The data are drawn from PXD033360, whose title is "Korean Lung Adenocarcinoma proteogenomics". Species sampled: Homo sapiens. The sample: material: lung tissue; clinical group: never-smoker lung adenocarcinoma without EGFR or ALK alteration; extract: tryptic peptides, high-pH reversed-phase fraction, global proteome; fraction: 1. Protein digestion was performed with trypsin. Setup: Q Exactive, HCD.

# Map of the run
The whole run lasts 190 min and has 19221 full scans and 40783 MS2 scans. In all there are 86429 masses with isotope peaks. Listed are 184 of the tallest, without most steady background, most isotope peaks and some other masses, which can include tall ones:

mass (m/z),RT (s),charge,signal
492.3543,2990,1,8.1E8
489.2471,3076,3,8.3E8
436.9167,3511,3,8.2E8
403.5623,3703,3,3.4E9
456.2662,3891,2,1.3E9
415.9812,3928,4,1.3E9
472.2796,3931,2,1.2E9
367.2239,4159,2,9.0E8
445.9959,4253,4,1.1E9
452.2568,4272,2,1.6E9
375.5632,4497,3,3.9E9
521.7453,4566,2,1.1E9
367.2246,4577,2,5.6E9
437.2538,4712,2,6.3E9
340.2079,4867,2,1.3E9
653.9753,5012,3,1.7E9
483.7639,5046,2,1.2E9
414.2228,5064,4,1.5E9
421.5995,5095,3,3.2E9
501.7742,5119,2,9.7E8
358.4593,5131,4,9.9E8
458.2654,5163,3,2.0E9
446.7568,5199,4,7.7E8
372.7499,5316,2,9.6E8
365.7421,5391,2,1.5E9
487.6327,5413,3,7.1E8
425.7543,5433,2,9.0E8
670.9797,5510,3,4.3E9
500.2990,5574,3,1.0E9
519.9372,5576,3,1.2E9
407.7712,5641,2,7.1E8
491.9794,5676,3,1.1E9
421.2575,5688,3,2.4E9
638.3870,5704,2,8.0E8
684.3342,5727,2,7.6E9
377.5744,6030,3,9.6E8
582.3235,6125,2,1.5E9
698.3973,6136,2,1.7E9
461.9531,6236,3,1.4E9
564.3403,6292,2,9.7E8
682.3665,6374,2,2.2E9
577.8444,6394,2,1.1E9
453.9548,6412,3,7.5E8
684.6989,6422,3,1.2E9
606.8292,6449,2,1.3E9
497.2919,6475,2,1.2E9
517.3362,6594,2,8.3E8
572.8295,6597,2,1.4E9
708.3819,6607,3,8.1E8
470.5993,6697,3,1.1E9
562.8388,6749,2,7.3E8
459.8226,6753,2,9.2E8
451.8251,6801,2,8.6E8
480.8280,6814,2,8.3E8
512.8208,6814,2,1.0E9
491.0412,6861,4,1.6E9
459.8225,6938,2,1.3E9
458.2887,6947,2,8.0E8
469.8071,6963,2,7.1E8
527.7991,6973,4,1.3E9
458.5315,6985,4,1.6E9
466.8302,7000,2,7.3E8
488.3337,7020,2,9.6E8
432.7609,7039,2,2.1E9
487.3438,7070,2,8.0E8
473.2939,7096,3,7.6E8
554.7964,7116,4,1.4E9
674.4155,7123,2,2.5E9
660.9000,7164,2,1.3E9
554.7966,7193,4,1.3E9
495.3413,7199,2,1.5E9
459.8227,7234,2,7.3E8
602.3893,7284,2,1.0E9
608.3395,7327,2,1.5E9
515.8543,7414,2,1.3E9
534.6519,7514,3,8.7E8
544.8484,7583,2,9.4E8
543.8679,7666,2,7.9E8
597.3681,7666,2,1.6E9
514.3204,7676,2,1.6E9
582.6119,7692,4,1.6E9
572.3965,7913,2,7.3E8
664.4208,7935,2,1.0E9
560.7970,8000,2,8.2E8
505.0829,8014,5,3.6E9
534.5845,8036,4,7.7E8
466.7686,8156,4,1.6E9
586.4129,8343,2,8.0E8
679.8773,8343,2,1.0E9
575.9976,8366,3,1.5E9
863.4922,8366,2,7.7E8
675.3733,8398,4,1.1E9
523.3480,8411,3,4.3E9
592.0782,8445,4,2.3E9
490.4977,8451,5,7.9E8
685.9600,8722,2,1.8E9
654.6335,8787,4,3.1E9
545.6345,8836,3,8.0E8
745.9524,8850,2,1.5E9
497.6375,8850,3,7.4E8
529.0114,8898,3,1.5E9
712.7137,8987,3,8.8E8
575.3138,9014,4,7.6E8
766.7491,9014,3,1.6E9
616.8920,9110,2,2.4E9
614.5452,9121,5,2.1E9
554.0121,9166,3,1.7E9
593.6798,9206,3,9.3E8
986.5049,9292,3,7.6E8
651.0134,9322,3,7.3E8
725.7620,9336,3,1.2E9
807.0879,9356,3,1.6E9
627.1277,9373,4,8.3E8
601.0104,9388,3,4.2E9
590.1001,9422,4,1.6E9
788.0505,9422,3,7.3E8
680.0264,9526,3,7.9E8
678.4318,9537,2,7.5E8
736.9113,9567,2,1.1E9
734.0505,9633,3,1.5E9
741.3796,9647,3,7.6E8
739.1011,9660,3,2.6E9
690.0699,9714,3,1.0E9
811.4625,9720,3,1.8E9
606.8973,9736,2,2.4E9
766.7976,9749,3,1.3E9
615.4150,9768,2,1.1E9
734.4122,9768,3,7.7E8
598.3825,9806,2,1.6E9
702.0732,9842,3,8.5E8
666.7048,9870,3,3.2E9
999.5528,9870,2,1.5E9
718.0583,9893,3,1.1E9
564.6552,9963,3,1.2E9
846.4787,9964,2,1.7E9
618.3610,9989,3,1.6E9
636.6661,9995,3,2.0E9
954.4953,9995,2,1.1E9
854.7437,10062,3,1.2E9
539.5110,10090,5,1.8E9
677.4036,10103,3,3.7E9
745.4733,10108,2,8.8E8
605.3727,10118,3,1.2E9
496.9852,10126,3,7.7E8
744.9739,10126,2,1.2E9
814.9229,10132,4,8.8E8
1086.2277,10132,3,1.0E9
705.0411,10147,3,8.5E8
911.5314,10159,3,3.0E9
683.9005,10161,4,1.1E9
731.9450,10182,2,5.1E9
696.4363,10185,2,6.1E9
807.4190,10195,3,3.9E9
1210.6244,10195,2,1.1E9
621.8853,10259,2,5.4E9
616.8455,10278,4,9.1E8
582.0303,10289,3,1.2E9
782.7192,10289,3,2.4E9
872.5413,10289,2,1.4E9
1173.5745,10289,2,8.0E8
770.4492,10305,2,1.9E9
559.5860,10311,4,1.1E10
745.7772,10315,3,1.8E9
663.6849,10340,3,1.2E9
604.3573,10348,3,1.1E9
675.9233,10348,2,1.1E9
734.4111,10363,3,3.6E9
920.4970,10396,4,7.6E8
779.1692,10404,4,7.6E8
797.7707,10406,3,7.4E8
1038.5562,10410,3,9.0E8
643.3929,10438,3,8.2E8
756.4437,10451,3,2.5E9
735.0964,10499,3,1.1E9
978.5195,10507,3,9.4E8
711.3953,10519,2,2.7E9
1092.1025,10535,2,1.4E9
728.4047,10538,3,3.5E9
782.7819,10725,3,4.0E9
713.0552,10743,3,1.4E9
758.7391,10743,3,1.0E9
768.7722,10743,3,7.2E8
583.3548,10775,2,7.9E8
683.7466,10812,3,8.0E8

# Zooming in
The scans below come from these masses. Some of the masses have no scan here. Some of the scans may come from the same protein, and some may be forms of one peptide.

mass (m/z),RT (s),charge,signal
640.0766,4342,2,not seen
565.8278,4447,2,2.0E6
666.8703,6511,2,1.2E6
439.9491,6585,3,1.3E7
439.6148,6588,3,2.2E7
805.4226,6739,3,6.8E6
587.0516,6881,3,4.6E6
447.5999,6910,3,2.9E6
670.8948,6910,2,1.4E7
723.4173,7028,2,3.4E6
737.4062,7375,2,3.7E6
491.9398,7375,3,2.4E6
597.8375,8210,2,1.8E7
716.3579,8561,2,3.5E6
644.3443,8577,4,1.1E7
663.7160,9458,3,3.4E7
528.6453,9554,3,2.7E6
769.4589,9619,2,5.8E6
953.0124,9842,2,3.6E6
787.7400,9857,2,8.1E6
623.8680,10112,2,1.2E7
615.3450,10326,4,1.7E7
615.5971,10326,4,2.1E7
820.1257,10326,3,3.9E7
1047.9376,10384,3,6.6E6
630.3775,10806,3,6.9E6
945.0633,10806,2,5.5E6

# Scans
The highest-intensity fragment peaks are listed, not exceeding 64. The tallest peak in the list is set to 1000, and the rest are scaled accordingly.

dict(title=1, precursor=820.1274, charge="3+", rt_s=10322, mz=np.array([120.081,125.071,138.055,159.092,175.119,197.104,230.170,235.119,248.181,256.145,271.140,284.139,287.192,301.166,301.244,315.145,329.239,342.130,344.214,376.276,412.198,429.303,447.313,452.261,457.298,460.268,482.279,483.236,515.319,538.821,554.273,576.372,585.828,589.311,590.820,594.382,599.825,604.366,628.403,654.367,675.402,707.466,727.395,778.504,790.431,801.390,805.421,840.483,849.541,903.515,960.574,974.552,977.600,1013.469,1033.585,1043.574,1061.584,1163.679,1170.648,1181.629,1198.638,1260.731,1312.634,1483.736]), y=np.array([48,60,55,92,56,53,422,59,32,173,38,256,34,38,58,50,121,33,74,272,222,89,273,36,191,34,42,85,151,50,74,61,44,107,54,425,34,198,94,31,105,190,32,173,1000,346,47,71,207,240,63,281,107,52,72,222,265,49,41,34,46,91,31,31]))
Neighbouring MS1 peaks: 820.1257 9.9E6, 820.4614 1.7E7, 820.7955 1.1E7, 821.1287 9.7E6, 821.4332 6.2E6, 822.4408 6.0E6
Best match: (tmt)-GGLFADIASHPWQAAIFAK(tmt), 0.99
Interpreted peaks: 376.276 = y1 | 447.313 = y2 | 594.382 = y3 | 707.466 = y4 | 778.504 = y5 | 849.541 = y6 | 977.600 = y7 | 1163.679 = y8 | 1260.731 = y9 | 287.192 = b1 | 344.214 = b2 | 457.298 = b3 | 604.366 = b4 | 675.402 = b5 | 790.431 = b6 | 903.515 = b7 | 974.552 = b8 | 1061.584 = b9 | 1198.638 = b10 | 599.825 = b10(2+) | 805.421 = b13(2+) | 576.372 = y3-18 | 960.574 = y7-17 | 1043.574 = b9-18 | 590.820 = b10-18(2+) | 429.303 = a3 | 1033.585 = a9 | 1170.648 = a10 | 235.119 = internal-HP | 256.145 = internal-PW-28 | 271.140 = internal-QAA | 284.139 = internal-PW | 315.145 = internal-WQ | 412.198 = internal-PWQ | 483.236 = internal-PWQA | 554.273 = internal-PWQAA | 120.081 = Imm-F | 159.092 = Imm-W | 230.170 = whole tag
Probably co-isolated: (tmt)-VWIPDPDEVWR (2+), giving 175.119 = y1 | 460.268 = y3 | 515.319 = b2 | 589.311 = y4 | 628.403 = b3 | 801.390 = y6 | 840.483 = b5 | 1013.469 = y8 | 1312.634 = y10

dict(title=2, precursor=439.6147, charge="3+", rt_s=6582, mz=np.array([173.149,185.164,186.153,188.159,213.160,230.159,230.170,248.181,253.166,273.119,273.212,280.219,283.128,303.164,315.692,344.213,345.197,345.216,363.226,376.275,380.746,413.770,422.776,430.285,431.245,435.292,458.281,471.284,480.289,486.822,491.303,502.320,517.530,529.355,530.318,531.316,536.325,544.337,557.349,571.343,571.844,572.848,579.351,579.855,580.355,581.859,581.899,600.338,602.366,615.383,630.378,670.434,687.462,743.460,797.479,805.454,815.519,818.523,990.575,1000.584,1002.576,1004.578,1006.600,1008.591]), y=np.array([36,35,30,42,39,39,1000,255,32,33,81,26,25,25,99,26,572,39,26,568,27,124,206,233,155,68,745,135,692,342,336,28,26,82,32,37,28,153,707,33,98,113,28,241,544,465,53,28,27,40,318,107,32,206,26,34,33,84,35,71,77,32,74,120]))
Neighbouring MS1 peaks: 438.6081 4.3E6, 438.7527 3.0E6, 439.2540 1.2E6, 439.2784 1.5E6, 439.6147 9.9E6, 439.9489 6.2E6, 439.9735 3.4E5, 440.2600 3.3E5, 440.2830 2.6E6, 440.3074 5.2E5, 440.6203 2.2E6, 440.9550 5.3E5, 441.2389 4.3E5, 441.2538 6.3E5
Best match: (tmt)-DLVIRDK(tmt), 0.99
Interpreted peaks: 376.275 = y1 | 491.303 = y2 | 380.746 = y4(2+) | 430.285 = y5(2+) | 486.822 = y6(2+) | 345.197 = b1 | 458.281 = b2 | 557.349 = b3 | 670.434 = b4 | 413.770 = b5(2+) | 471.284 = b6(2+) | 630.378 = y3-17 | 315.692 = y3-17(2+) | 743.460 = y4-17 | 529.355 = a3 | 185.164 = internal-LV-28 | 213.160 = internal-LV | 230.170 = whole tag

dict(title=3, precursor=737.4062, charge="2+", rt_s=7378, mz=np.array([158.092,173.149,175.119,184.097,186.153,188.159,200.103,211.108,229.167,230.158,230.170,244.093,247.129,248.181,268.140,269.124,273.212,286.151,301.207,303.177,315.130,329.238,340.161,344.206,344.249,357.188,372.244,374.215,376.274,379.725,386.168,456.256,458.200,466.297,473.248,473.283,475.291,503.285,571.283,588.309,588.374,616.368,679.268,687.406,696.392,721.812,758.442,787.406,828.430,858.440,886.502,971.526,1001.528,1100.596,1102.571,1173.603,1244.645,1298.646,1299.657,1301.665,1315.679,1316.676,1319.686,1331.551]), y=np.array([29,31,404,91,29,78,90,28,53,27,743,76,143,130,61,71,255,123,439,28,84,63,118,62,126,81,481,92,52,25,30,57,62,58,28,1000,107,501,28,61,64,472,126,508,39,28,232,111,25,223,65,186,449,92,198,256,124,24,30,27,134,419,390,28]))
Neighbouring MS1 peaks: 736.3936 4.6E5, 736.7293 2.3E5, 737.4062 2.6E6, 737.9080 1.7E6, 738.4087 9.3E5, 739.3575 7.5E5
Best match: (tmt)-AAMLAAQDVAQR, 0.99
Interpreted peaks: 175.119 = y1 | 303.177 = y2 | 374.215 = y3 | 473.283 = y4 | 588.309 = y5 | 787.406 = y7 | 858.440 = y8 | 971.526 = y9 | 1102.571 = y10 | 1173.603 = y11 | 301.207 = b1 | 372.244 = b2 | 503.285 = b3 | 616.368 = b4 | 687.406 = b5 | 758.442 = b6 | 886.502 = b7 | 1001.528 = b8 | 1100.596 = b9 | 158.092 = y1-17 | 286.151 = y2-17 | 357.188 = y3-17 | 456.256 = y4-17 | 571.283 = y5-17 | 273.212 = a1 | 344.249 = a2 | 475.291 = a3 | 588.374 = a4 | 200.103 = internal-AQ | 244.093 = internal-QD | 315.130 = internal-AQD | 386.168 = internal-AAQD | 230.170 = whole tag

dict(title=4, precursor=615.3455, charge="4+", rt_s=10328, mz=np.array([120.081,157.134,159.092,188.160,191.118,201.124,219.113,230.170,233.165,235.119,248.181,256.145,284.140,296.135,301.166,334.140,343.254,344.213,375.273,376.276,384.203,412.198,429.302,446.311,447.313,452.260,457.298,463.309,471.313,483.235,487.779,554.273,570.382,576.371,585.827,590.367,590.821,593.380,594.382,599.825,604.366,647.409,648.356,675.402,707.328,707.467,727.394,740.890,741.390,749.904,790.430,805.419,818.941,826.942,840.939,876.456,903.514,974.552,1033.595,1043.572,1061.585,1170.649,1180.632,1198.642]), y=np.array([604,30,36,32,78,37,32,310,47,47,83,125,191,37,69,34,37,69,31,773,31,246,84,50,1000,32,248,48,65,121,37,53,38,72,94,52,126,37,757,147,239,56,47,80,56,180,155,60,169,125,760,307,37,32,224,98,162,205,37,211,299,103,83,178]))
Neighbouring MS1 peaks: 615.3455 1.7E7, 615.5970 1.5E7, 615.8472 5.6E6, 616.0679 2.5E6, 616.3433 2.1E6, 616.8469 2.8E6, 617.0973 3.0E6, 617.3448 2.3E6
Same neutral mass as scan 1, in a different charge state and at about the same time. The peaks in common include scan 1's b9, b10, b10(2+), b13(2+), y1, y2, y3 and y4.
Best match: (tmt)-GGLFADIASHPWQAAIFAK(tmt), 0.99
Interpreted peaks: 376.276 = y1 | 447.313 = y2 | 594.382 = y3 | 707.467 = y4 | 344.213 = b2 | 457.298 = b3 | 604.366 = b4 | 675.402 = b5 | 790.430 = b6 | 903.514 = b7 | 974.552 = b8 | 1061.585 = b9 | 1198.642 = b10 | 599.825 = b10(2+) | 648.356 = b11(2+) | 741.390 = b12(2+) | 805.419 = b13(2+) | 840.939 = b14(2+) | 876.456 = b15(2+) | 576.371 = y3-18 | 1043.572 = b9-18 | 1180.632 = b10-18 | 590.821 = b10-18(2+) | 429.302 = a3 | 647.409 = a5 | 1033.595 = a9 | 1170.649 = a10 | 191.118 = internal-FA-28 | 219.113 = internal-FA | 235.119 = internal-HP | 256.145 = internal-PW-28 | 284.140 = internal-PW | 296.135 = internal-ASH | 334.140 = internal-FAD | 412.198 = internal-PWQ | 483.235 = internal-PWQA | 554.273 = internal-PWQAA | 120.081 = Imm-F | 159.092 = Imm-W | 230.170 = whole tag

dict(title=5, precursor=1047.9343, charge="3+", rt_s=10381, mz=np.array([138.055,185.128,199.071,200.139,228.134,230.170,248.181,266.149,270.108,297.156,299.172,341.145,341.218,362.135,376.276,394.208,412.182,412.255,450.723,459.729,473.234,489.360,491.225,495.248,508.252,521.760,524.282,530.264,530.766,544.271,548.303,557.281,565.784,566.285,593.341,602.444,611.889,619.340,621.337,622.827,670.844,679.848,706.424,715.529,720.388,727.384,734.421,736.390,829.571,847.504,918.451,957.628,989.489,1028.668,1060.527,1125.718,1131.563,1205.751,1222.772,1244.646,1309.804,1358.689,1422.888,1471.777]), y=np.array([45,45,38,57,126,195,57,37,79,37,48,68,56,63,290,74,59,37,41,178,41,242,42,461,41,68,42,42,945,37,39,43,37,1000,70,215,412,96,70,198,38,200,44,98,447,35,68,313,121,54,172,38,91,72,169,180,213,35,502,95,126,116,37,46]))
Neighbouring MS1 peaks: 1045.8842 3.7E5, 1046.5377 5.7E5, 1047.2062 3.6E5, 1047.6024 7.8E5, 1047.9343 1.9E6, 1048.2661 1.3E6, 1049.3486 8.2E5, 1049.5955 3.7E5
Best match: (tmt)-GFGGAM(ox)TDAAALNILALSPPAQNLLLK(tmt), 0.98
Interpreted peaks: 376.276 = y1 | 489.360 = y2 | 602.444 = y3 | 715.529 = y4 | 829.571 = y5 | 957.628 = y6 | 1028.668 = y7 | 1125.718 = y8 | 1222.772 = y9 | 611.889 = y9(2+) | 1309.804 = y10 | 1422.888 = y11 | 548.303 = b4 | 619.340 = b5 | 1205.751 = y9-17 | 918.451 = b8-64 | 989.489 = b9-64 | 1060.527 = b10-64 | 1131.563 = b11-64 | 1244.646 = b12-64 | 1358.689 = b13-64 | 1471.777 = b14-64 | 266.149 = internal-PPA | 297.156 = internal-PAQ | 299.172 = internal-ALN | 341.218 = internal-LNI | 394.208 = internal-PPAQ | 412.255 = internal-ALNI | 508.252 = internal-PPAQN | 524.282 = internal-PAQNL | 621.337 = internal-PPAQNL | 230.170 = whole tag

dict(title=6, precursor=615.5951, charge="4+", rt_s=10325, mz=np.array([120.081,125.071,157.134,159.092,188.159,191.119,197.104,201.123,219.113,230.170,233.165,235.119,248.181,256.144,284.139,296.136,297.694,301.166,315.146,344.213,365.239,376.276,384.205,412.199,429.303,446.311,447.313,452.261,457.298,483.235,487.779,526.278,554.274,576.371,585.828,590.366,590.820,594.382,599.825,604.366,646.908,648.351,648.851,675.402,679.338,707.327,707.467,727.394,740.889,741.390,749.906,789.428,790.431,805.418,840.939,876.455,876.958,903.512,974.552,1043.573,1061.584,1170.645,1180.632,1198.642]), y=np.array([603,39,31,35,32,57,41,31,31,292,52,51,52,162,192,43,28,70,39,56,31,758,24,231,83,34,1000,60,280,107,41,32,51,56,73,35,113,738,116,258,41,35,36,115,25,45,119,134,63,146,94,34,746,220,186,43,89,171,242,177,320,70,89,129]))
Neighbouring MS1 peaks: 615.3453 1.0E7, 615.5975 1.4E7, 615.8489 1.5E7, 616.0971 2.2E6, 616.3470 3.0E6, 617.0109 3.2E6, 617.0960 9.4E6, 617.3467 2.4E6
Best match: (tmt)-GGLFADIASHPWQAAIFAK(tmt) selected as M+1, 0.99
Interpreted peaks: 376.276 = y1 | 447.313 = y2 | 594.382 = y3 | 297.694 = y3(2+) | 707.467 = y4 | 344.213 = b2 | 457.298 = b3 | 604.366 = b4 | 675.402 = b5 | 790.431 = b6 | 903.512 = b7 | 974.552 = b8 | 1061.584 = b9 | 1198.642 = b10 | 599.825 = b10(2+) | 648.351 = b11(2+) | 741.390 = b12(2+) | 805.418 = b13(2+) | 840.939 = b14(2+) | 876.455 = b15(2+) | 576.371 = y3-18 | 1043.573 = b9-18 | 1180.632 = b10-18 | 590.820 = b10-18(2+) | 429.303 = a3 | 1170.645 = a10 | 191.119 = internal-FA-28 | 219.113 = internal-FA | 235.119 = internal-HP | 256.144 = internal-PW-28 | 284.139 = internal-PW | 296.136 = internal-ASH | 315.146 = internal-WQ | 412.199 = internal-PWQ | 483.235 = internal-PWQA | 554.274 = internal-PWQAA | 120.081 = Imm-F | 159.092 = Imm-W | 230.170 = whole tag | 648.851 = b11(2+) iso1 | 876.958 = b15(2+) iso1

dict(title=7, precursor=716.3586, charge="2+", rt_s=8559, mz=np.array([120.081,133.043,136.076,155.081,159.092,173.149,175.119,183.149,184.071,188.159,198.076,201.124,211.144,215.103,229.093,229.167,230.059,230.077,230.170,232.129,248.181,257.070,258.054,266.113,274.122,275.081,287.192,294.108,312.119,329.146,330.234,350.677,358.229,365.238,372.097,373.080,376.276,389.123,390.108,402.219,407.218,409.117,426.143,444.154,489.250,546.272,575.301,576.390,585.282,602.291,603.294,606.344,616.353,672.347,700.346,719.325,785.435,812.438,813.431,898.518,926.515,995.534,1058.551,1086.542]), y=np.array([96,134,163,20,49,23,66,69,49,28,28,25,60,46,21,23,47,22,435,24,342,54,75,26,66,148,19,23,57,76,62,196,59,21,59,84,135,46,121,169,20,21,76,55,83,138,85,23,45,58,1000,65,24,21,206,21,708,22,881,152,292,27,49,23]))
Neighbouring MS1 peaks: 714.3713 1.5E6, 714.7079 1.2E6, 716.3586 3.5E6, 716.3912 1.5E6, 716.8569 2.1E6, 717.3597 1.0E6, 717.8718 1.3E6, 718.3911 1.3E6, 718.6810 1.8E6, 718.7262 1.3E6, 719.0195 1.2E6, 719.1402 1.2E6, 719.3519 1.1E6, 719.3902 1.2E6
Best match: (tmt)-GDSGGPLLC(cam)NNV, 0.99
Interpreted peaks: 232.129 = y2 | 287.192 = b1 | 402.219 = b2 | 489.250 = b3 | 546.272 = b4 | 603.294 = b5 | 700.346 = b6 | 813.431 = b7 | 926.515 = b8 | 1086.542 = b9 | 215.103 = y2-17 | 329.146 = y3-17 | 585.282 = b5-18 | 575.301 = a5 | 672.347 = a6 | 785.435 = a7 | 898.518 = a8 | 1058.551 = a9 | 155.081 = internal-GP | 183.149 = internal-PL-28 | 211.144 = internal-PL | 229.093 = internal-NN | 274.122 = internal-LC(cam) | 275.081 = internal-C(cam)N | 389.123 = internal-C(cam)NN | 133.043 = Imm-C(cam) | 230.170 = whole tag

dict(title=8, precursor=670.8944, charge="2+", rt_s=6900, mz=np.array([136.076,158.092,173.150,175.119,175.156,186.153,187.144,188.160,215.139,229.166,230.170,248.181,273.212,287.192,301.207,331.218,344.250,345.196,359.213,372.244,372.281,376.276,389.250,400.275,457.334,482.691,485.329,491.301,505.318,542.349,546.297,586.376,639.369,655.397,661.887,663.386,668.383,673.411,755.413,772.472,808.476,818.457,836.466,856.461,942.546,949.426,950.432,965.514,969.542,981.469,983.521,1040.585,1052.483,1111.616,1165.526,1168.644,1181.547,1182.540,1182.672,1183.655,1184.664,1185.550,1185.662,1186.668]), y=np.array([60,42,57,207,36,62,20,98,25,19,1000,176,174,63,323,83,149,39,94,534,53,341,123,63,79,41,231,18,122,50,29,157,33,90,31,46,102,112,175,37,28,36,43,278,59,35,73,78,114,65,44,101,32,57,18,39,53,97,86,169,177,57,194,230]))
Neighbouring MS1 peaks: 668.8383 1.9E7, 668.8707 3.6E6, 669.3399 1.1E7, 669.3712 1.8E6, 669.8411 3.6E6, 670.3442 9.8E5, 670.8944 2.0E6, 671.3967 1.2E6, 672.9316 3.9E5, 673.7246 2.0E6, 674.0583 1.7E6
Best match: (tmt)-AAITSYEK(tmt), 0.99
Interpreted peaks: 376.276 = y1 | 505.318 = y2 | 668.383 = y3 | 755.413 = y4 | 856.461 = y5 | 969.542 = y6 | 1040.585 = y7 | 301.207 = b1 | 372.244 = b2 | 485.329 = b3 | 586.376 = b4 | 673.411 = b5 | 836.466 = b6 | 965.514 = b7 | 655.397 = b5-18 | 818.457 = b6-18 | 273.212 = a1 | 344.250 = a2 | 457.334 = a3 | 808.476 = a6 | 661.887 = parent-18(2+) | 187.144 = internal-IT-28 | 215.139 = internal-IT | 136.076 = Imm-Y | 230.170 = whole tag

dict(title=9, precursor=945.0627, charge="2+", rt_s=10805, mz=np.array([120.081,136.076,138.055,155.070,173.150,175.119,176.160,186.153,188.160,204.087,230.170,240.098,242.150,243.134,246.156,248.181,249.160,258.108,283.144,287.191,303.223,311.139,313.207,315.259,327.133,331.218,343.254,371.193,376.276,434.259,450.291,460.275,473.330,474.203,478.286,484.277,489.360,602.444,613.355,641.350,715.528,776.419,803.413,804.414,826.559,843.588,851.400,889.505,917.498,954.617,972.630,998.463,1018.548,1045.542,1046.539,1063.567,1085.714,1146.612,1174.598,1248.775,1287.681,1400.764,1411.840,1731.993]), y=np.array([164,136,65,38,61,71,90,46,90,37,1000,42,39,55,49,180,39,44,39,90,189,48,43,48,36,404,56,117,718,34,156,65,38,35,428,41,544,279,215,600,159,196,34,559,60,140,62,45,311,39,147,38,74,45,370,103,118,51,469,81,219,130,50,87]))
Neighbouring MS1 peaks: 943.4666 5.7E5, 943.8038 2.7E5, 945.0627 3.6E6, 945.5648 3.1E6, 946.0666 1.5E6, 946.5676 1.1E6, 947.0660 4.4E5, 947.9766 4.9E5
Best match: (tmt)-TFYYLEQLILK(tmt), 0.99
Interpreted peaks: 376.276 = y1 | 489.360 = y2 | 602.444 = y3 | 715.528 = y4 | 843.588 = y5 | 972.630 = y6 | 1085.714 = y7 | 1248.775 = y8 | 1411.840 = y9 | 331.218 = b1 | 478.286 = b2 | 641.350 = b3 | 804.414 = b4 | 917.498 = b5 | 1046.539 = b6 | 1174.598 = b7 | 1287.681 = b8 | 1400.764 = b9 | 826.559 = y5-17 | 954.617 = y6-18 | 460.275 = b2-18 | 303.223 = a1 | 450.291 = a2 | 613.355 = a3 | 776.419 = a4 | 889.505 = a5 | 1018.548 = a6 | 240.098 = internal-EQ-18 | 242.150 = internal-QL | 243.134 = internal-LE | 258.108 = internal-EQ | 283.144 = internal-FY-28 | 311.139 = internal-FY | 327.133 = internal-YY | 371.193 = internal-LEQ | 474.203 = internal-FYY | 484.277 = internal-LEQL | 120.081 = Imm-F | 136.076 = Imm-Y | 230.170 = whole tag

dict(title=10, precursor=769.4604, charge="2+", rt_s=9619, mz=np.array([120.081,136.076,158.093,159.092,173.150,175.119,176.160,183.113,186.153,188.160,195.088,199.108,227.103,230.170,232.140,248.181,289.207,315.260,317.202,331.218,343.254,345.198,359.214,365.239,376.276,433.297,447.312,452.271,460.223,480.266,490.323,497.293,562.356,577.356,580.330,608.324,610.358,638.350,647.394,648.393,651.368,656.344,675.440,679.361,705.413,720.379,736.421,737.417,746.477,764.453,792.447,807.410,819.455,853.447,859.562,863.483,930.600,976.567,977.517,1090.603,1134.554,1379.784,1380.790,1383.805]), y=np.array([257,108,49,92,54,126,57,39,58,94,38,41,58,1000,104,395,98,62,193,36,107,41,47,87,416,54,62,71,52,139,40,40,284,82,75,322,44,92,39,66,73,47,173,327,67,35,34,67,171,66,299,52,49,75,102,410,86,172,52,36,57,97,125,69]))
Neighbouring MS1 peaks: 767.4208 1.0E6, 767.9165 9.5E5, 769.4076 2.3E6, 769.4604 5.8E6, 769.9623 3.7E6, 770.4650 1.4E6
Best match: (tmt)-SYQALALWK(tmt), 0.99
Interpreted peaks: 376.276 = y1 | 562.356 = y2 | 675.440 = y3 | 746.477 = y4 | 859.562 = y5 | 930.600 = y6 | 317.202 = b1 | 480.266 = b2 | 608.324 = b3 | 679.361 = b4 | 792.447 = b5 | 863.483 = b6 | 976.567 = b7 | 289.207 = a1 | 452.271 = a2 | 580.330 = a3 | 651.368 = a4 | 764.453 = a5 | 136.076 = Imm-Y | 159.092 = Imm-W | 230.170 = whole tag

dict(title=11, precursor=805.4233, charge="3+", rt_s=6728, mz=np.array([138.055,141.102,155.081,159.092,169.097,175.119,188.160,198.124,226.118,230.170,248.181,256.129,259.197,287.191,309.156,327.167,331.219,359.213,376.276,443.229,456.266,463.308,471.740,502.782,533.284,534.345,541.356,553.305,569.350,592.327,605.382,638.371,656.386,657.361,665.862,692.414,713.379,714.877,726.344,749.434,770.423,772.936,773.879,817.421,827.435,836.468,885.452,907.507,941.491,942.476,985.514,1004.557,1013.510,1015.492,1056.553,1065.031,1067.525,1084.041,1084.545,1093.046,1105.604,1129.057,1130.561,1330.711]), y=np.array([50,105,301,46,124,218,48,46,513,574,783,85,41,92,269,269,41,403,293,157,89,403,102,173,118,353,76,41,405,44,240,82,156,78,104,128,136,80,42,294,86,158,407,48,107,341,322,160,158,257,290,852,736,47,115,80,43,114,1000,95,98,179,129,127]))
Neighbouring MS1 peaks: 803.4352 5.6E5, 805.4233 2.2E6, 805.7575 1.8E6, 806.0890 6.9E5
Best match: (tmt)-EPLSNDGAAPGATPASGSAASK(tmt), 0.99
Interpreted peaks: 376.276 = y1 | 463.308 = y2 | 534.345 = y3 | 605.382 = y4 | 692.414 = y5 | 749.434 = y6 | 836.468 = y7 | 907.507 = y8 | 1004.557 = y9 | 502.782 = y9(2+) | 1105.604 = y10 | 553.305 = y10(2+) | 1330.711 = y13 | 665.862 = y13(2+) | 359.213 = b1 | 456.266 = b2 | 569.350 = b3 | 656.386 = b4 | 770.423 = b5 | 885.452 = b6 | 942.476 = b7 | 1013.510 = b8 | 1084.545 = b9 | 638.371 = b4-18 | 1067.525 = b9-17 | 331.219 = a1 | 541.356 = a3 | 985.514 = a8 | 1056.553 = a9 | 141.102 = internal-AP-28 | 155.081 = internal-PG | 169.097 = internal-AP | 226.118 = internal-APG | 256.129 = internal-PAS | 327.167 = internal-PGAT | 230.170 = whole tag

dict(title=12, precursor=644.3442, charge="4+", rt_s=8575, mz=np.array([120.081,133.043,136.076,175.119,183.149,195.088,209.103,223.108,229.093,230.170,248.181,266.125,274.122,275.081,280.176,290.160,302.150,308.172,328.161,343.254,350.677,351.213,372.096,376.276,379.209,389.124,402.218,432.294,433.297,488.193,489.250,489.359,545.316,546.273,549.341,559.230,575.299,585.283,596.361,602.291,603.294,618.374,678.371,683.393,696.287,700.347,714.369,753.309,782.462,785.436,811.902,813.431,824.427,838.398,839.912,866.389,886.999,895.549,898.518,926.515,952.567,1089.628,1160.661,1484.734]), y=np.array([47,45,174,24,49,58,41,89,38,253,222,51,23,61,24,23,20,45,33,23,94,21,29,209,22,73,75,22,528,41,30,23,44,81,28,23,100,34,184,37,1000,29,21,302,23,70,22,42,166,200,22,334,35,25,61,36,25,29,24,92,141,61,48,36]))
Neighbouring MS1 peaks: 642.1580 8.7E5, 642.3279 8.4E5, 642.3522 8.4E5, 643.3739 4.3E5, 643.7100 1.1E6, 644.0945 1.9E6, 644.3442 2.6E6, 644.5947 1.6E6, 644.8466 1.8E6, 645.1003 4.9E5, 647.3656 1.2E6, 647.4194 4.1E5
Best match: (tmt)-GDSGGPLLC(cam)NNVAHGIVSYGK(tmt) selected as M+1, 0.99
Interpreted peaks: 376.276 = y1 | 433.297 = y2 | 596.361 = y3 | 683.393 = y4 | 782.462 = y5 | 895.549 = y6 | 952.567 = y7 | 1089.628 = y8 | 545.316 = y8(2+) | 1160.661 = y9 | 824.427 = y13(2+) | 402.218 = b2 | 489.250 = b3 | 546.273 = b4 | 603.294 = b5 | 700.347 = b6 | 813.431 = b7 | 926.515 = b8 | 1484.734 = b13 | 839.912 = b15(2+) | 585.283 = b5-18 | 575.299 = a5 | 785.436 = a7 | 898.518 = a8 | 195.088 = internal-HG | 209.103 = internal-AH | 229.093 = internal-NN | 266.125 = internal-AHG | 274.122 = internal-LC(cam) | 275.081 = internal-C(cam)N | 308.172 = internal-VAH | 328.161 = internal-NNV | 379.209 = internal-AHGI | 389.124 = internal-C(cam)NN | 488.193 = internal-C(cam)NNV | 133.043 = Imm-C(cam) | 136.076 = Imm-Y | 230.170 = whole tag

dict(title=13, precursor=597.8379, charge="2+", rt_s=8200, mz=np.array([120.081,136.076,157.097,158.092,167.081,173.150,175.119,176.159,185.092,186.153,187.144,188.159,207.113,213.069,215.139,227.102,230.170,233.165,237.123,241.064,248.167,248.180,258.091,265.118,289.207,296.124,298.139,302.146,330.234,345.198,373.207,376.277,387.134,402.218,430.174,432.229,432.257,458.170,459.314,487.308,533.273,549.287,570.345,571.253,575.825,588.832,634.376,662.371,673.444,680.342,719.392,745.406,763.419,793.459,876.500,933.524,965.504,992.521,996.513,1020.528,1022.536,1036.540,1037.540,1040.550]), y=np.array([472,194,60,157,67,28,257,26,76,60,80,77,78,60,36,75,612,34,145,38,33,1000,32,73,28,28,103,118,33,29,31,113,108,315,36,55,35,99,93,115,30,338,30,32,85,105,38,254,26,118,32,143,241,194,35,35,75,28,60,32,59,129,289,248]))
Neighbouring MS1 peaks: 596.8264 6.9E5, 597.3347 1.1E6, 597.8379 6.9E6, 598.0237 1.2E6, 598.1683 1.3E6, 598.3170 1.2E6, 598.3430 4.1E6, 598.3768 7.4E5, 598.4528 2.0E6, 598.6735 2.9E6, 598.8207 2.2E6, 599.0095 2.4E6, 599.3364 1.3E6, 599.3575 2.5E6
Best match: (tmt)-GDFITIGSR, 0.99
Interpreted peaks: 175.119 = y1 | 432.257 = y4 | 793.459 = y7 | 402.218 = b2 | 549.287 = b3 | 662.371 = b4 | 763.419 = b5 | 876.500 = b6 | 933.524 = b7 | 158.092 = y1-17 | 302.146 = y3-17 | 745.406 = b5-18 | 634.376 = a4 | 588.832 = parent-18(2+) | 120.081 = Imm-F | 230.170 = whole tag

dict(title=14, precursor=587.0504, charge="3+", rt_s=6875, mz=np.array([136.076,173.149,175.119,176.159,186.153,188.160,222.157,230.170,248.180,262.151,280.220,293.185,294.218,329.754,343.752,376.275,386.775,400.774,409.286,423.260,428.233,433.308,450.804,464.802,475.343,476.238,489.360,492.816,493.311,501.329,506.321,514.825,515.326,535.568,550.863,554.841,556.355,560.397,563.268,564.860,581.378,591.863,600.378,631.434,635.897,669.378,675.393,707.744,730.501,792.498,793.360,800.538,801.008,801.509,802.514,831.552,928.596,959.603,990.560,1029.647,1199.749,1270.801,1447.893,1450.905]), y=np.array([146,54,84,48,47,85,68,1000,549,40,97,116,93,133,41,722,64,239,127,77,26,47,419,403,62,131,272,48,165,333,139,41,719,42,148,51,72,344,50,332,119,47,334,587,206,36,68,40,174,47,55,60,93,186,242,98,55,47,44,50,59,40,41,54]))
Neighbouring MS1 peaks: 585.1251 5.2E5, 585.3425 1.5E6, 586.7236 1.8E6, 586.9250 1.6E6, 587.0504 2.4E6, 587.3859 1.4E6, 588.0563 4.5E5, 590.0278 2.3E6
Best match: (tmt)-K(tmt)VNQTVAALK(tmt), 0.99
Interpreted peaks: 376.275 = y1 | 489.360 = y2 | 560.397 = y3 | 631.434 = y4 | 730.501 = y5 | 831.552 = y6 | 959.603 = y7 | 294.218 = b1(2+) | 343.752 = b2(2+) | 800.538 = b3 | 400.774 = b3(2+) | 928.596 = b4 | 464.802 = b4(2+) | 1029.647 = b5 | 515.326 = b5(2+) | 564.860 = b6(2+) | 1199.749 = b7 | 600.378 = b7(2+) | 635.897 = b8(2+) | 506.321 = b5-18(2+) | 591.863 = b7-17(2+) | 581.378 = parent-17(3+) | 230.170 = whole tag

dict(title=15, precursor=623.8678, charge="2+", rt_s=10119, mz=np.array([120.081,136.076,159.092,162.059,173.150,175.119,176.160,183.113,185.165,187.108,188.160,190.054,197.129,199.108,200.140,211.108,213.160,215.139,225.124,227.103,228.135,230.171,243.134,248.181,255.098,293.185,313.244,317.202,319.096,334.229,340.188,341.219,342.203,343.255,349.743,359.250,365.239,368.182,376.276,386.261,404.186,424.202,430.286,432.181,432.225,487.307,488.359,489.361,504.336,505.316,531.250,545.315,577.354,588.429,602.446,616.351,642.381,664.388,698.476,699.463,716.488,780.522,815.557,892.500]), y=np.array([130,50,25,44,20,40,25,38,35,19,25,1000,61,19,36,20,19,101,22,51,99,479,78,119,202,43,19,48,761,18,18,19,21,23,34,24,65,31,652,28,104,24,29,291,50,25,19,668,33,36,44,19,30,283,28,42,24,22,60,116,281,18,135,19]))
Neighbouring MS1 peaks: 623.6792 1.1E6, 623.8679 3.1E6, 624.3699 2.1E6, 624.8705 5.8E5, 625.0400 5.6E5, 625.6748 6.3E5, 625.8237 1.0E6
Best match: (ac)-M(ox)ELVQVLK(tmt), 0.99
Interpreted peaks: 376.276 = y1 | 489.361 = y2 | 588.429 = y3 | 716.488 = y4 | 815.557 = y5 | 190.054 = b1 | 319.096 = b2 | 432.181 = b3 | 531.250 = b4 | 359.250 = y1-17 | 698.476 = y4-18 | 699.463 = y4-17 | 255.098 = b2-64 | 368.182 = b3-64 | 162.059 = a1 | 404.186 = a3 | 185.165 = internal-LV-28 | 200.140 = internal-VQ-28 | 213.160 = internal-LV | 215.139 = internal-EL-28 | 225.124 = internal-EL-18 | 228.135 = internal-VQ | 243.134 = internal-EL | 341.219 = internal-LVQ | 342.203 = internal-ELV | 230.171 = whole tag

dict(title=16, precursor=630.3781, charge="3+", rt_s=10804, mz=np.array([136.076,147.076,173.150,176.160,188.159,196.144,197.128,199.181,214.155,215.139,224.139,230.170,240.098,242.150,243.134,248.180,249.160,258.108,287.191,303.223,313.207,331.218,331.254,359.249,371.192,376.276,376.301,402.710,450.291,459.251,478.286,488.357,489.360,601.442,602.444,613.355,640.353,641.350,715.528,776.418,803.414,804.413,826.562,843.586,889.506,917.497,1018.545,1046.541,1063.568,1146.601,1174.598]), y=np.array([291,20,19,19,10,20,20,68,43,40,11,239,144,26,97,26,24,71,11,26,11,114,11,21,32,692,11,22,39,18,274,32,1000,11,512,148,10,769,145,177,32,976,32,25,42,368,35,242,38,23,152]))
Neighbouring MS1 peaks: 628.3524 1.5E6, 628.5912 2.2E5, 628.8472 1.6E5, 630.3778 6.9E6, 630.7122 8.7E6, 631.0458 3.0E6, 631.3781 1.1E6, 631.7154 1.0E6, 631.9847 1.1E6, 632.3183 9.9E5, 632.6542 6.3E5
Same neutral mass as scan 9, in a different charge state and at about the same time. The peaks in common include that scan's b5, b6, b7, y1, y2, y3, y4 and y5.
Best match: (tmt)-TFYYLEQLILK(tmt), 0.99
Interpreted peaks: 376.276 = y1 | 489.360 = y2 | 602.444 = y3 | 715.528 = y4 | 843.586 = y5 | 331.218 = b1 | 478.286 = b2 | 641.350 = b3 | 804.413 = b4 | 917.497 = b5 | 1046.541 = b6 | 1174.598 = b7 | 359.249 = y1-17 | 826.562 = y5-17 | 303.223 = a1 | 450.291 = a2 | 613.355 = a3 | 776.418 = a4 | 889.506 = a5 | 1018.545 = a6 | 1146.601 = a7 | 214.155 = internal-QL-28 | 215.139 = internal-LE-28 | 240.098 = internal-EQ-18 | 242.150 = internal-QL | 243.134 = internal-LE | 258.108 = internal-EQ | 371.192 = internal-LEQ | 136.076 = Imm-Y | 230.170 = whole tag

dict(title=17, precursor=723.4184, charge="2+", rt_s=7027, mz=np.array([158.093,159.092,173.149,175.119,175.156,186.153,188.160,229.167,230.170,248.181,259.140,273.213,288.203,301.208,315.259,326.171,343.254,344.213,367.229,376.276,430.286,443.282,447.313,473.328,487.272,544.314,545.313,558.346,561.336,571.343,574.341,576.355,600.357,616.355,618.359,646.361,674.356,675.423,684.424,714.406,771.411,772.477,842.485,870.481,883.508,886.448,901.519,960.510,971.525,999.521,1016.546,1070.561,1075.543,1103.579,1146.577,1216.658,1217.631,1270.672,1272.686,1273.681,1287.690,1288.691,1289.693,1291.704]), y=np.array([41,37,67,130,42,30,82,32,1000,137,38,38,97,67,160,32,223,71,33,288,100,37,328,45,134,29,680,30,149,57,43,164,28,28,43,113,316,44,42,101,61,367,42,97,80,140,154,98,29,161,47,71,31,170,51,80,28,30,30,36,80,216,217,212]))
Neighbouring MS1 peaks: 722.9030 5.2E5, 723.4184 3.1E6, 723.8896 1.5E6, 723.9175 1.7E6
Best match: (tmt)-LSDEPVEAK(tmt), 0.99
Interpreted peaks: 376.276 = y1 | 447.313 = y2 | 576.355 = y3 | 675.423 = y4 | 772.477 = y5 | 901.519 = y6 | 1016.546 = y7 | 1103.579 = y8 | 343.254 = b1 | 430.286 = b2 | 545.313 = b3 | 674.356 = b4 | 771.411 = b5 | 870.481 = b6 | 999.521 = b7 | 1070.561 = b8 | 558.346 = y3-18 | 883.508 = y6-18 | 315.259 = a1 | 646.361 = a4 | 842.485 = a6 | 971.525 = a7 | 714.406 = parent-18(2+) | 326.171 = internal-EPV | 230.170 = whole tag

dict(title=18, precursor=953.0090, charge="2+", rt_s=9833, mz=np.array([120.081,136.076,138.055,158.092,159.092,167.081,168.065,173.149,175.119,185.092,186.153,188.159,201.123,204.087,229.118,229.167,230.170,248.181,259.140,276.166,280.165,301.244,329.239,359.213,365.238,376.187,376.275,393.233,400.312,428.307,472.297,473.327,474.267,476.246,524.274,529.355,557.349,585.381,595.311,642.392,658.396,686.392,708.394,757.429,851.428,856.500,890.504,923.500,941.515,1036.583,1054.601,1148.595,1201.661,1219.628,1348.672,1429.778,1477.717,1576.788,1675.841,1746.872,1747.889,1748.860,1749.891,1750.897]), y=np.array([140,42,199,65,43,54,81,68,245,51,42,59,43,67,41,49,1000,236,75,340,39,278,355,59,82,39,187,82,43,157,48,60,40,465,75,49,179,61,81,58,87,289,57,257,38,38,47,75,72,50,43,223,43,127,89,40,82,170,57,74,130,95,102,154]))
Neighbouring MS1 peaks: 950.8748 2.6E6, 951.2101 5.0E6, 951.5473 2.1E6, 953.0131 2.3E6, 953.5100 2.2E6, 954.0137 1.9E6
Best match: (tmt)-VVEEAPSIFLDAETR, 0.99
Interpreted peaks: 175.119 = y1 | 276.166 = y2 | 476.246 = y4 | 851.428 = y7 | 1148.595 = y10 | 1219.628 = y11 | 1348.672 = y12 | 1477.717 = y13 | 1576.788 = y14 | 329.239 = b1 | 428.307 = b2 | 557.349 = b3 | 686.392 = b4 | 757.429 = b5 | 941.515 = b7 | 1054.601 = b8 | 1201.661 = b9 | 1429.778 = b11 | 158.092 = y1-17 | 259.140 = y2-17 | 923.500 = b7-18 | 1036.583 = b8-18 | 301.244 = a1 | 400.312 = a2 | 529.355 = a3 | 658.396 = a4 | 167.081 = internal-PS-18 | 185.092 = internal-PS | 201.123 = internal-SI | 229.118 = internal-VE | 376.187 = internal-FLD | 120.081 = Imm-F | 230.170 = whole tag

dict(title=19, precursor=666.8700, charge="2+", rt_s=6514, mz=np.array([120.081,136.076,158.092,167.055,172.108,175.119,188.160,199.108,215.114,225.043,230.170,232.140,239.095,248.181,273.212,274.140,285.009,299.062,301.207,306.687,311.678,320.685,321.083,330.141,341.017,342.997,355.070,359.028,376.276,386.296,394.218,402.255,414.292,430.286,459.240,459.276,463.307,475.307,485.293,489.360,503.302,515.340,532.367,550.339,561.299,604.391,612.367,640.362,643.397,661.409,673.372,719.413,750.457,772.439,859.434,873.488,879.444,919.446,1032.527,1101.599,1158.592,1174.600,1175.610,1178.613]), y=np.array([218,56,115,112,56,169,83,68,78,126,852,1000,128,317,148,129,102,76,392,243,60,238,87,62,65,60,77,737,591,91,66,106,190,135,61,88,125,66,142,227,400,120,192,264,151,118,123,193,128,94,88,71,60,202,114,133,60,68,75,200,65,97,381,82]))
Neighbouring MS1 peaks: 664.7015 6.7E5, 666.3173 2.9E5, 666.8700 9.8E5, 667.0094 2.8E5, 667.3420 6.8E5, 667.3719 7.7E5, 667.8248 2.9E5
Best match: (tmt)-AITQETIN(deam)GR, 0.99
Interpreted peaks: 175.119 = y1 | 232.140 = y2 | 561.299 = y5 | 919.446 = y8 | 1032.527 = y9 | 301.207 = b1 | 414.292 = b2 | 515.340 = b3 | 643.397 = b4 | 772.439 = b5 | 873.488 = b6 | 1101.599 = b8 | 158.092 = y1-17 | 215.114 = y2-17 | 330.141 = y3-17 | 273.212 = a1 | 386.296 = a2 | 230.170 = whole tag

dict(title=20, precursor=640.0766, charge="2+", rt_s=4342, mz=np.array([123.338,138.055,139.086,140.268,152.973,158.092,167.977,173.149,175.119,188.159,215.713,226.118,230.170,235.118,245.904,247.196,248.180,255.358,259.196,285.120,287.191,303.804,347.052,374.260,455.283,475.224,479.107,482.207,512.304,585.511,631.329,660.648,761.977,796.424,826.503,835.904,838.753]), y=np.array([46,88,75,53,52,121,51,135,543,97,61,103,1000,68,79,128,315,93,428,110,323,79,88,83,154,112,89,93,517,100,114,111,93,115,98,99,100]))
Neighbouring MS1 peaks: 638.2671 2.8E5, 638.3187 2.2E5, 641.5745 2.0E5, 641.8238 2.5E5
Best match: no reliable match

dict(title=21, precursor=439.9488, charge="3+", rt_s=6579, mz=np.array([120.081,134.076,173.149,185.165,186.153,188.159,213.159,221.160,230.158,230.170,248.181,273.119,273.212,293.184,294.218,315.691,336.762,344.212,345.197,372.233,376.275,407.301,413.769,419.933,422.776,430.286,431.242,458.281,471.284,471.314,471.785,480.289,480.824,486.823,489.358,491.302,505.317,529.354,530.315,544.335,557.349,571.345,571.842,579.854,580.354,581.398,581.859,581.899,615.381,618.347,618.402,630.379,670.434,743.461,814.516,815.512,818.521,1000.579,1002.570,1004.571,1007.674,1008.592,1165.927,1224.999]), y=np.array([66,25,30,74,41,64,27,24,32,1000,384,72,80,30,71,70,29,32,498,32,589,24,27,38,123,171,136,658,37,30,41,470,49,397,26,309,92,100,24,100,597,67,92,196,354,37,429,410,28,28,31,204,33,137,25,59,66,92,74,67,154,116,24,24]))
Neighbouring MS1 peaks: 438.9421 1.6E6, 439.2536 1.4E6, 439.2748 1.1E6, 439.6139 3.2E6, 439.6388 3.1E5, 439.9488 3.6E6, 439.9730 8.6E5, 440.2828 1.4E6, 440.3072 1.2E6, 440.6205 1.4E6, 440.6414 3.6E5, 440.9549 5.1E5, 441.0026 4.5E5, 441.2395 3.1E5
Best match: (tmt)-DLVIRDK(tmt) selected as M+1, 0.99
Interpreted peaks: 376.275 = y1 | 491.302 = y2 | 430.286 = y5(2+) | 486.823 = y6(2+) | 345.197 = b1 | 458.281 = b2 | 557.349 = b3 | 670.434 = b4 | 413.769 = b5(2+) | 471.284 = b6(2+) | 630.379 = y3-17 | 315.691 = y3-17(2+) | 743.461 = y4-17 | 372.233 = y4-17(2+) | 529.354 = a3 | 185.165 = internal-LV-28 | 213.159 = internal-LV | 230.170 = whole tag | 471.785 = b6(2+) iso1

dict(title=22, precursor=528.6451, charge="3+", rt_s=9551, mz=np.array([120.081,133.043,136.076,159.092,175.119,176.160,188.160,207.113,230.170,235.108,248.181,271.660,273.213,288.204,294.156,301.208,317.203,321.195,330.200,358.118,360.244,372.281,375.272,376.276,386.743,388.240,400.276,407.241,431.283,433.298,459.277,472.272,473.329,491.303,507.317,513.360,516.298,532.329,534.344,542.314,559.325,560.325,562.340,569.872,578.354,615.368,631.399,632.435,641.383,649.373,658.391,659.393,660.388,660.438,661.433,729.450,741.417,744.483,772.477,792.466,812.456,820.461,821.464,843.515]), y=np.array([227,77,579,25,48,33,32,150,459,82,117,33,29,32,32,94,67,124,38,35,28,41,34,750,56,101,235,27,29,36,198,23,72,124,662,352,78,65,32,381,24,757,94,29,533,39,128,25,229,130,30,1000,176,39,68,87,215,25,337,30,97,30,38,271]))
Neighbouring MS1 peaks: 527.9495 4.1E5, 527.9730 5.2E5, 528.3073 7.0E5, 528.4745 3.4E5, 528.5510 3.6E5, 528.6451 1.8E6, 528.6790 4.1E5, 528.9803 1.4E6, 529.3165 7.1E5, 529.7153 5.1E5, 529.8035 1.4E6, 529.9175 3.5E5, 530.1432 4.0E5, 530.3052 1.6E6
Best match: (tmt)-SAATVLAYAMK(tmt), 0.99
Interpreted peaks: 376.276 = y1 | 507.317 = y2 | 578.354 = y3 | 741.417 = y4 | 812.456 = y5 | 317.203 = b1 | 388.240 = b2 | 459.277 = b3 | 560.325 = b4 | 659.393 = b5 | 772.477 = b6 | 843.515 = b7 | 542.314 = b4-18 | 641.383 = b5-18 | 360.244 = a2 | 431.283 = a3 | 532.329 = a4 | 631.399 = a5 | 744.483 = a6 | 792.466 = parent(2+) | 207.113 = internal-AY-28 | 235.108 = internal-AY | 136.076 = Imm-Y | 230.170 = whole tag
Probably co-isolated: (tmt)-AVIFC(cam)LSADK(tmt) (3+), giving 400.276 = b2 | 491.303 = y2 | 513.360 = b3 | 562.340 = y3 | 649.373 = y4 | 820.461 = b5

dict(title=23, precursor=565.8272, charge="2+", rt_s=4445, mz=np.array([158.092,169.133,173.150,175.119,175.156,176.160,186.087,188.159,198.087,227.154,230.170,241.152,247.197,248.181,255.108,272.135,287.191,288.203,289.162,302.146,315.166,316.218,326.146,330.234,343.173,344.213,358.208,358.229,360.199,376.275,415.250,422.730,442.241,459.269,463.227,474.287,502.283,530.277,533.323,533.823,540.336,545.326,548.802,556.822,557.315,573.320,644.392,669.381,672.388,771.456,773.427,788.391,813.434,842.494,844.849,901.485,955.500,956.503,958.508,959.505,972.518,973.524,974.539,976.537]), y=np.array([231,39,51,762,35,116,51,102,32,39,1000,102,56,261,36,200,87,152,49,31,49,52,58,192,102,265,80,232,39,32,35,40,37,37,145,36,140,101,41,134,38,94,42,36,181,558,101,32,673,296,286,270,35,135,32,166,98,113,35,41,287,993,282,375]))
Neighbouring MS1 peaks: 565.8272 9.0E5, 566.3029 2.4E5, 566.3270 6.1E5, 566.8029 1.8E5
Best match: (tmt)-QGSAVVANR, 0.99
Interpreted peaks: 175.119 = y1 | 289.162 = y2 | 360.199 = y3 | 459.269 = y4 | 773.427 = y8 | 358.229 = b1 | 415.250 = b2 | 502.283 = b3 | 573.320 = b4 | 672.388 = b5 | 771.456 = b6 | 842.494 = b7 | 158.092 = y1-17 | 272.135 = y2-17 | 343.173 = y3-17 | 442.241 = y4-17 | 330.234 = a1 | 474.287 = a3 | 545.326 = a4 | 644.392 = a5 | 556.822 = parent-18(2+) | 557.315 = parent-17(2+) | 186.087 = internal-AN | 315.166 = internal-GSAV | 230.170 = whole tag

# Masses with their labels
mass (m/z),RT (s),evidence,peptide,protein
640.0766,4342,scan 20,unlabelled,-
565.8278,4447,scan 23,(tmt)-QGSAVVANR,SSH3
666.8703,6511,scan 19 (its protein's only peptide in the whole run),(tmt)-AITQETIN(deam)GR,"KRT23 (or a close relative), a contaminant (rests on one peptide)"
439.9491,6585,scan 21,(tmt)-DLVIRDK(tmt) selected as M+1,NUP155
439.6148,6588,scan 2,(tmt)-DLVIRDK(tmt),NUP155
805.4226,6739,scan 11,(tmt)-EPLSNDGAAPGATPASGSAASK(tmt),VPS11
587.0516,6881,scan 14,(tmt)-K(tmt)VNQTVAALK(tmt),RNASEH2B
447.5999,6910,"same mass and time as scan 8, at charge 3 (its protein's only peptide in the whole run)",(tmt)-AAITSYEK(tmt),FCER1G (rests on one peptide)
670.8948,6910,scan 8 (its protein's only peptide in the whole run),(tmt)-AAITSYEK(tmt),FCER1G (rests on one peptide)
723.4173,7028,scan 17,(tmt)-LSDEPVEAK(tmt),RNASEH2B
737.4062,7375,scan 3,(tmt)-AAMLAAQDVAQR,RPS14
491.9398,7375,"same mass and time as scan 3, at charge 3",(tmt)-AAMLAAQDVAQR,RPS14
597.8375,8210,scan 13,(tmt)-GDFITIGSR,AGK
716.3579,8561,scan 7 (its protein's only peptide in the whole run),(tmt)-GDSGGPLLC(cam)NNV,CTSG (rests on one peptide)
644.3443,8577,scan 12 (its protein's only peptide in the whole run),(tmt)-GDSGGPLLC(cam)NNVAHGIVSYGK(tmt) selected as M+1,CTSG (rests on one peptide)
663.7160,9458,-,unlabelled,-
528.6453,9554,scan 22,(tmt)-SAATVLAYAMK(tmt),SSH3
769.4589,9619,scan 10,(tmt)-SYQALALWK(tmt),NUP155
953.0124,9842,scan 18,(tmt)-VVEEAPSIFLDAETR,PCCA
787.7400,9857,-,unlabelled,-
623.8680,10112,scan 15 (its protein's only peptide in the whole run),(ac)-M(ox)ELVQVLK(tmt),NDUFA12 (rests on one peptide)
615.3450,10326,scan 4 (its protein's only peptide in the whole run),(tmt)-GGLFADIASHPWQAAIFAK(tmt),PLAT (rests on one peptide)
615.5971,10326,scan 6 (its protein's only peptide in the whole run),(tmt)-GGLFADIASHPWQAAIFAK(tmt) selected as M+1,PLAT (rests on one peptide)
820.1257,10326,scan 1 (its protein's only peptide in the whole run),(tmt)-GGLFADIASHPWQAAIFAK(tmt),PLAT (rests on one peptide)
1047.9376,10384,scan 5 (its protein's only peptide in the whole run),(tmt)-GFGGAM(ox)TDAAALNILALSPPAQNLLLK(tmt),GBA1 (rests on one peptide)
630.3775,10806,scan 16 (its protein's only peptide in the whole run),(tmt)-TFYYLEQLILK(tmt),NMD3 (rests on one peptide)
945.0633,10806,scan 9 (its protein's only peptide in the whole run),(tmt)-TFYYLEQLILK(tmt),NMD3 (rests on one peptide)

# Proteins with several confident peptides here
- Scans 2, 10 and 21: 2 peptides of Nuclear pore complex protein Nup155 (NUP155, O75694). These scans cover residues 788-796 and 825-831 of its 1391 residues.
- Scans 7 and 12: 2 peptides of Cathepsin G (CTSG, P08311). These scans cover residues 199-219 of its 255 residues.
- Scans 14 and 17: 2 peptides of Ribonuclease H2 subunit B (RNASEH2B, Q5TBB1). These scans cover residues 170-179 and 251-259 of its 312 residues.
- Scans 22 and 23: 2 peptides of Protein phosphatase Slingshot homolog 3 (SSH3, Q8TE77). These scans cover residues 420-430 and 607-615 of its 659 residues.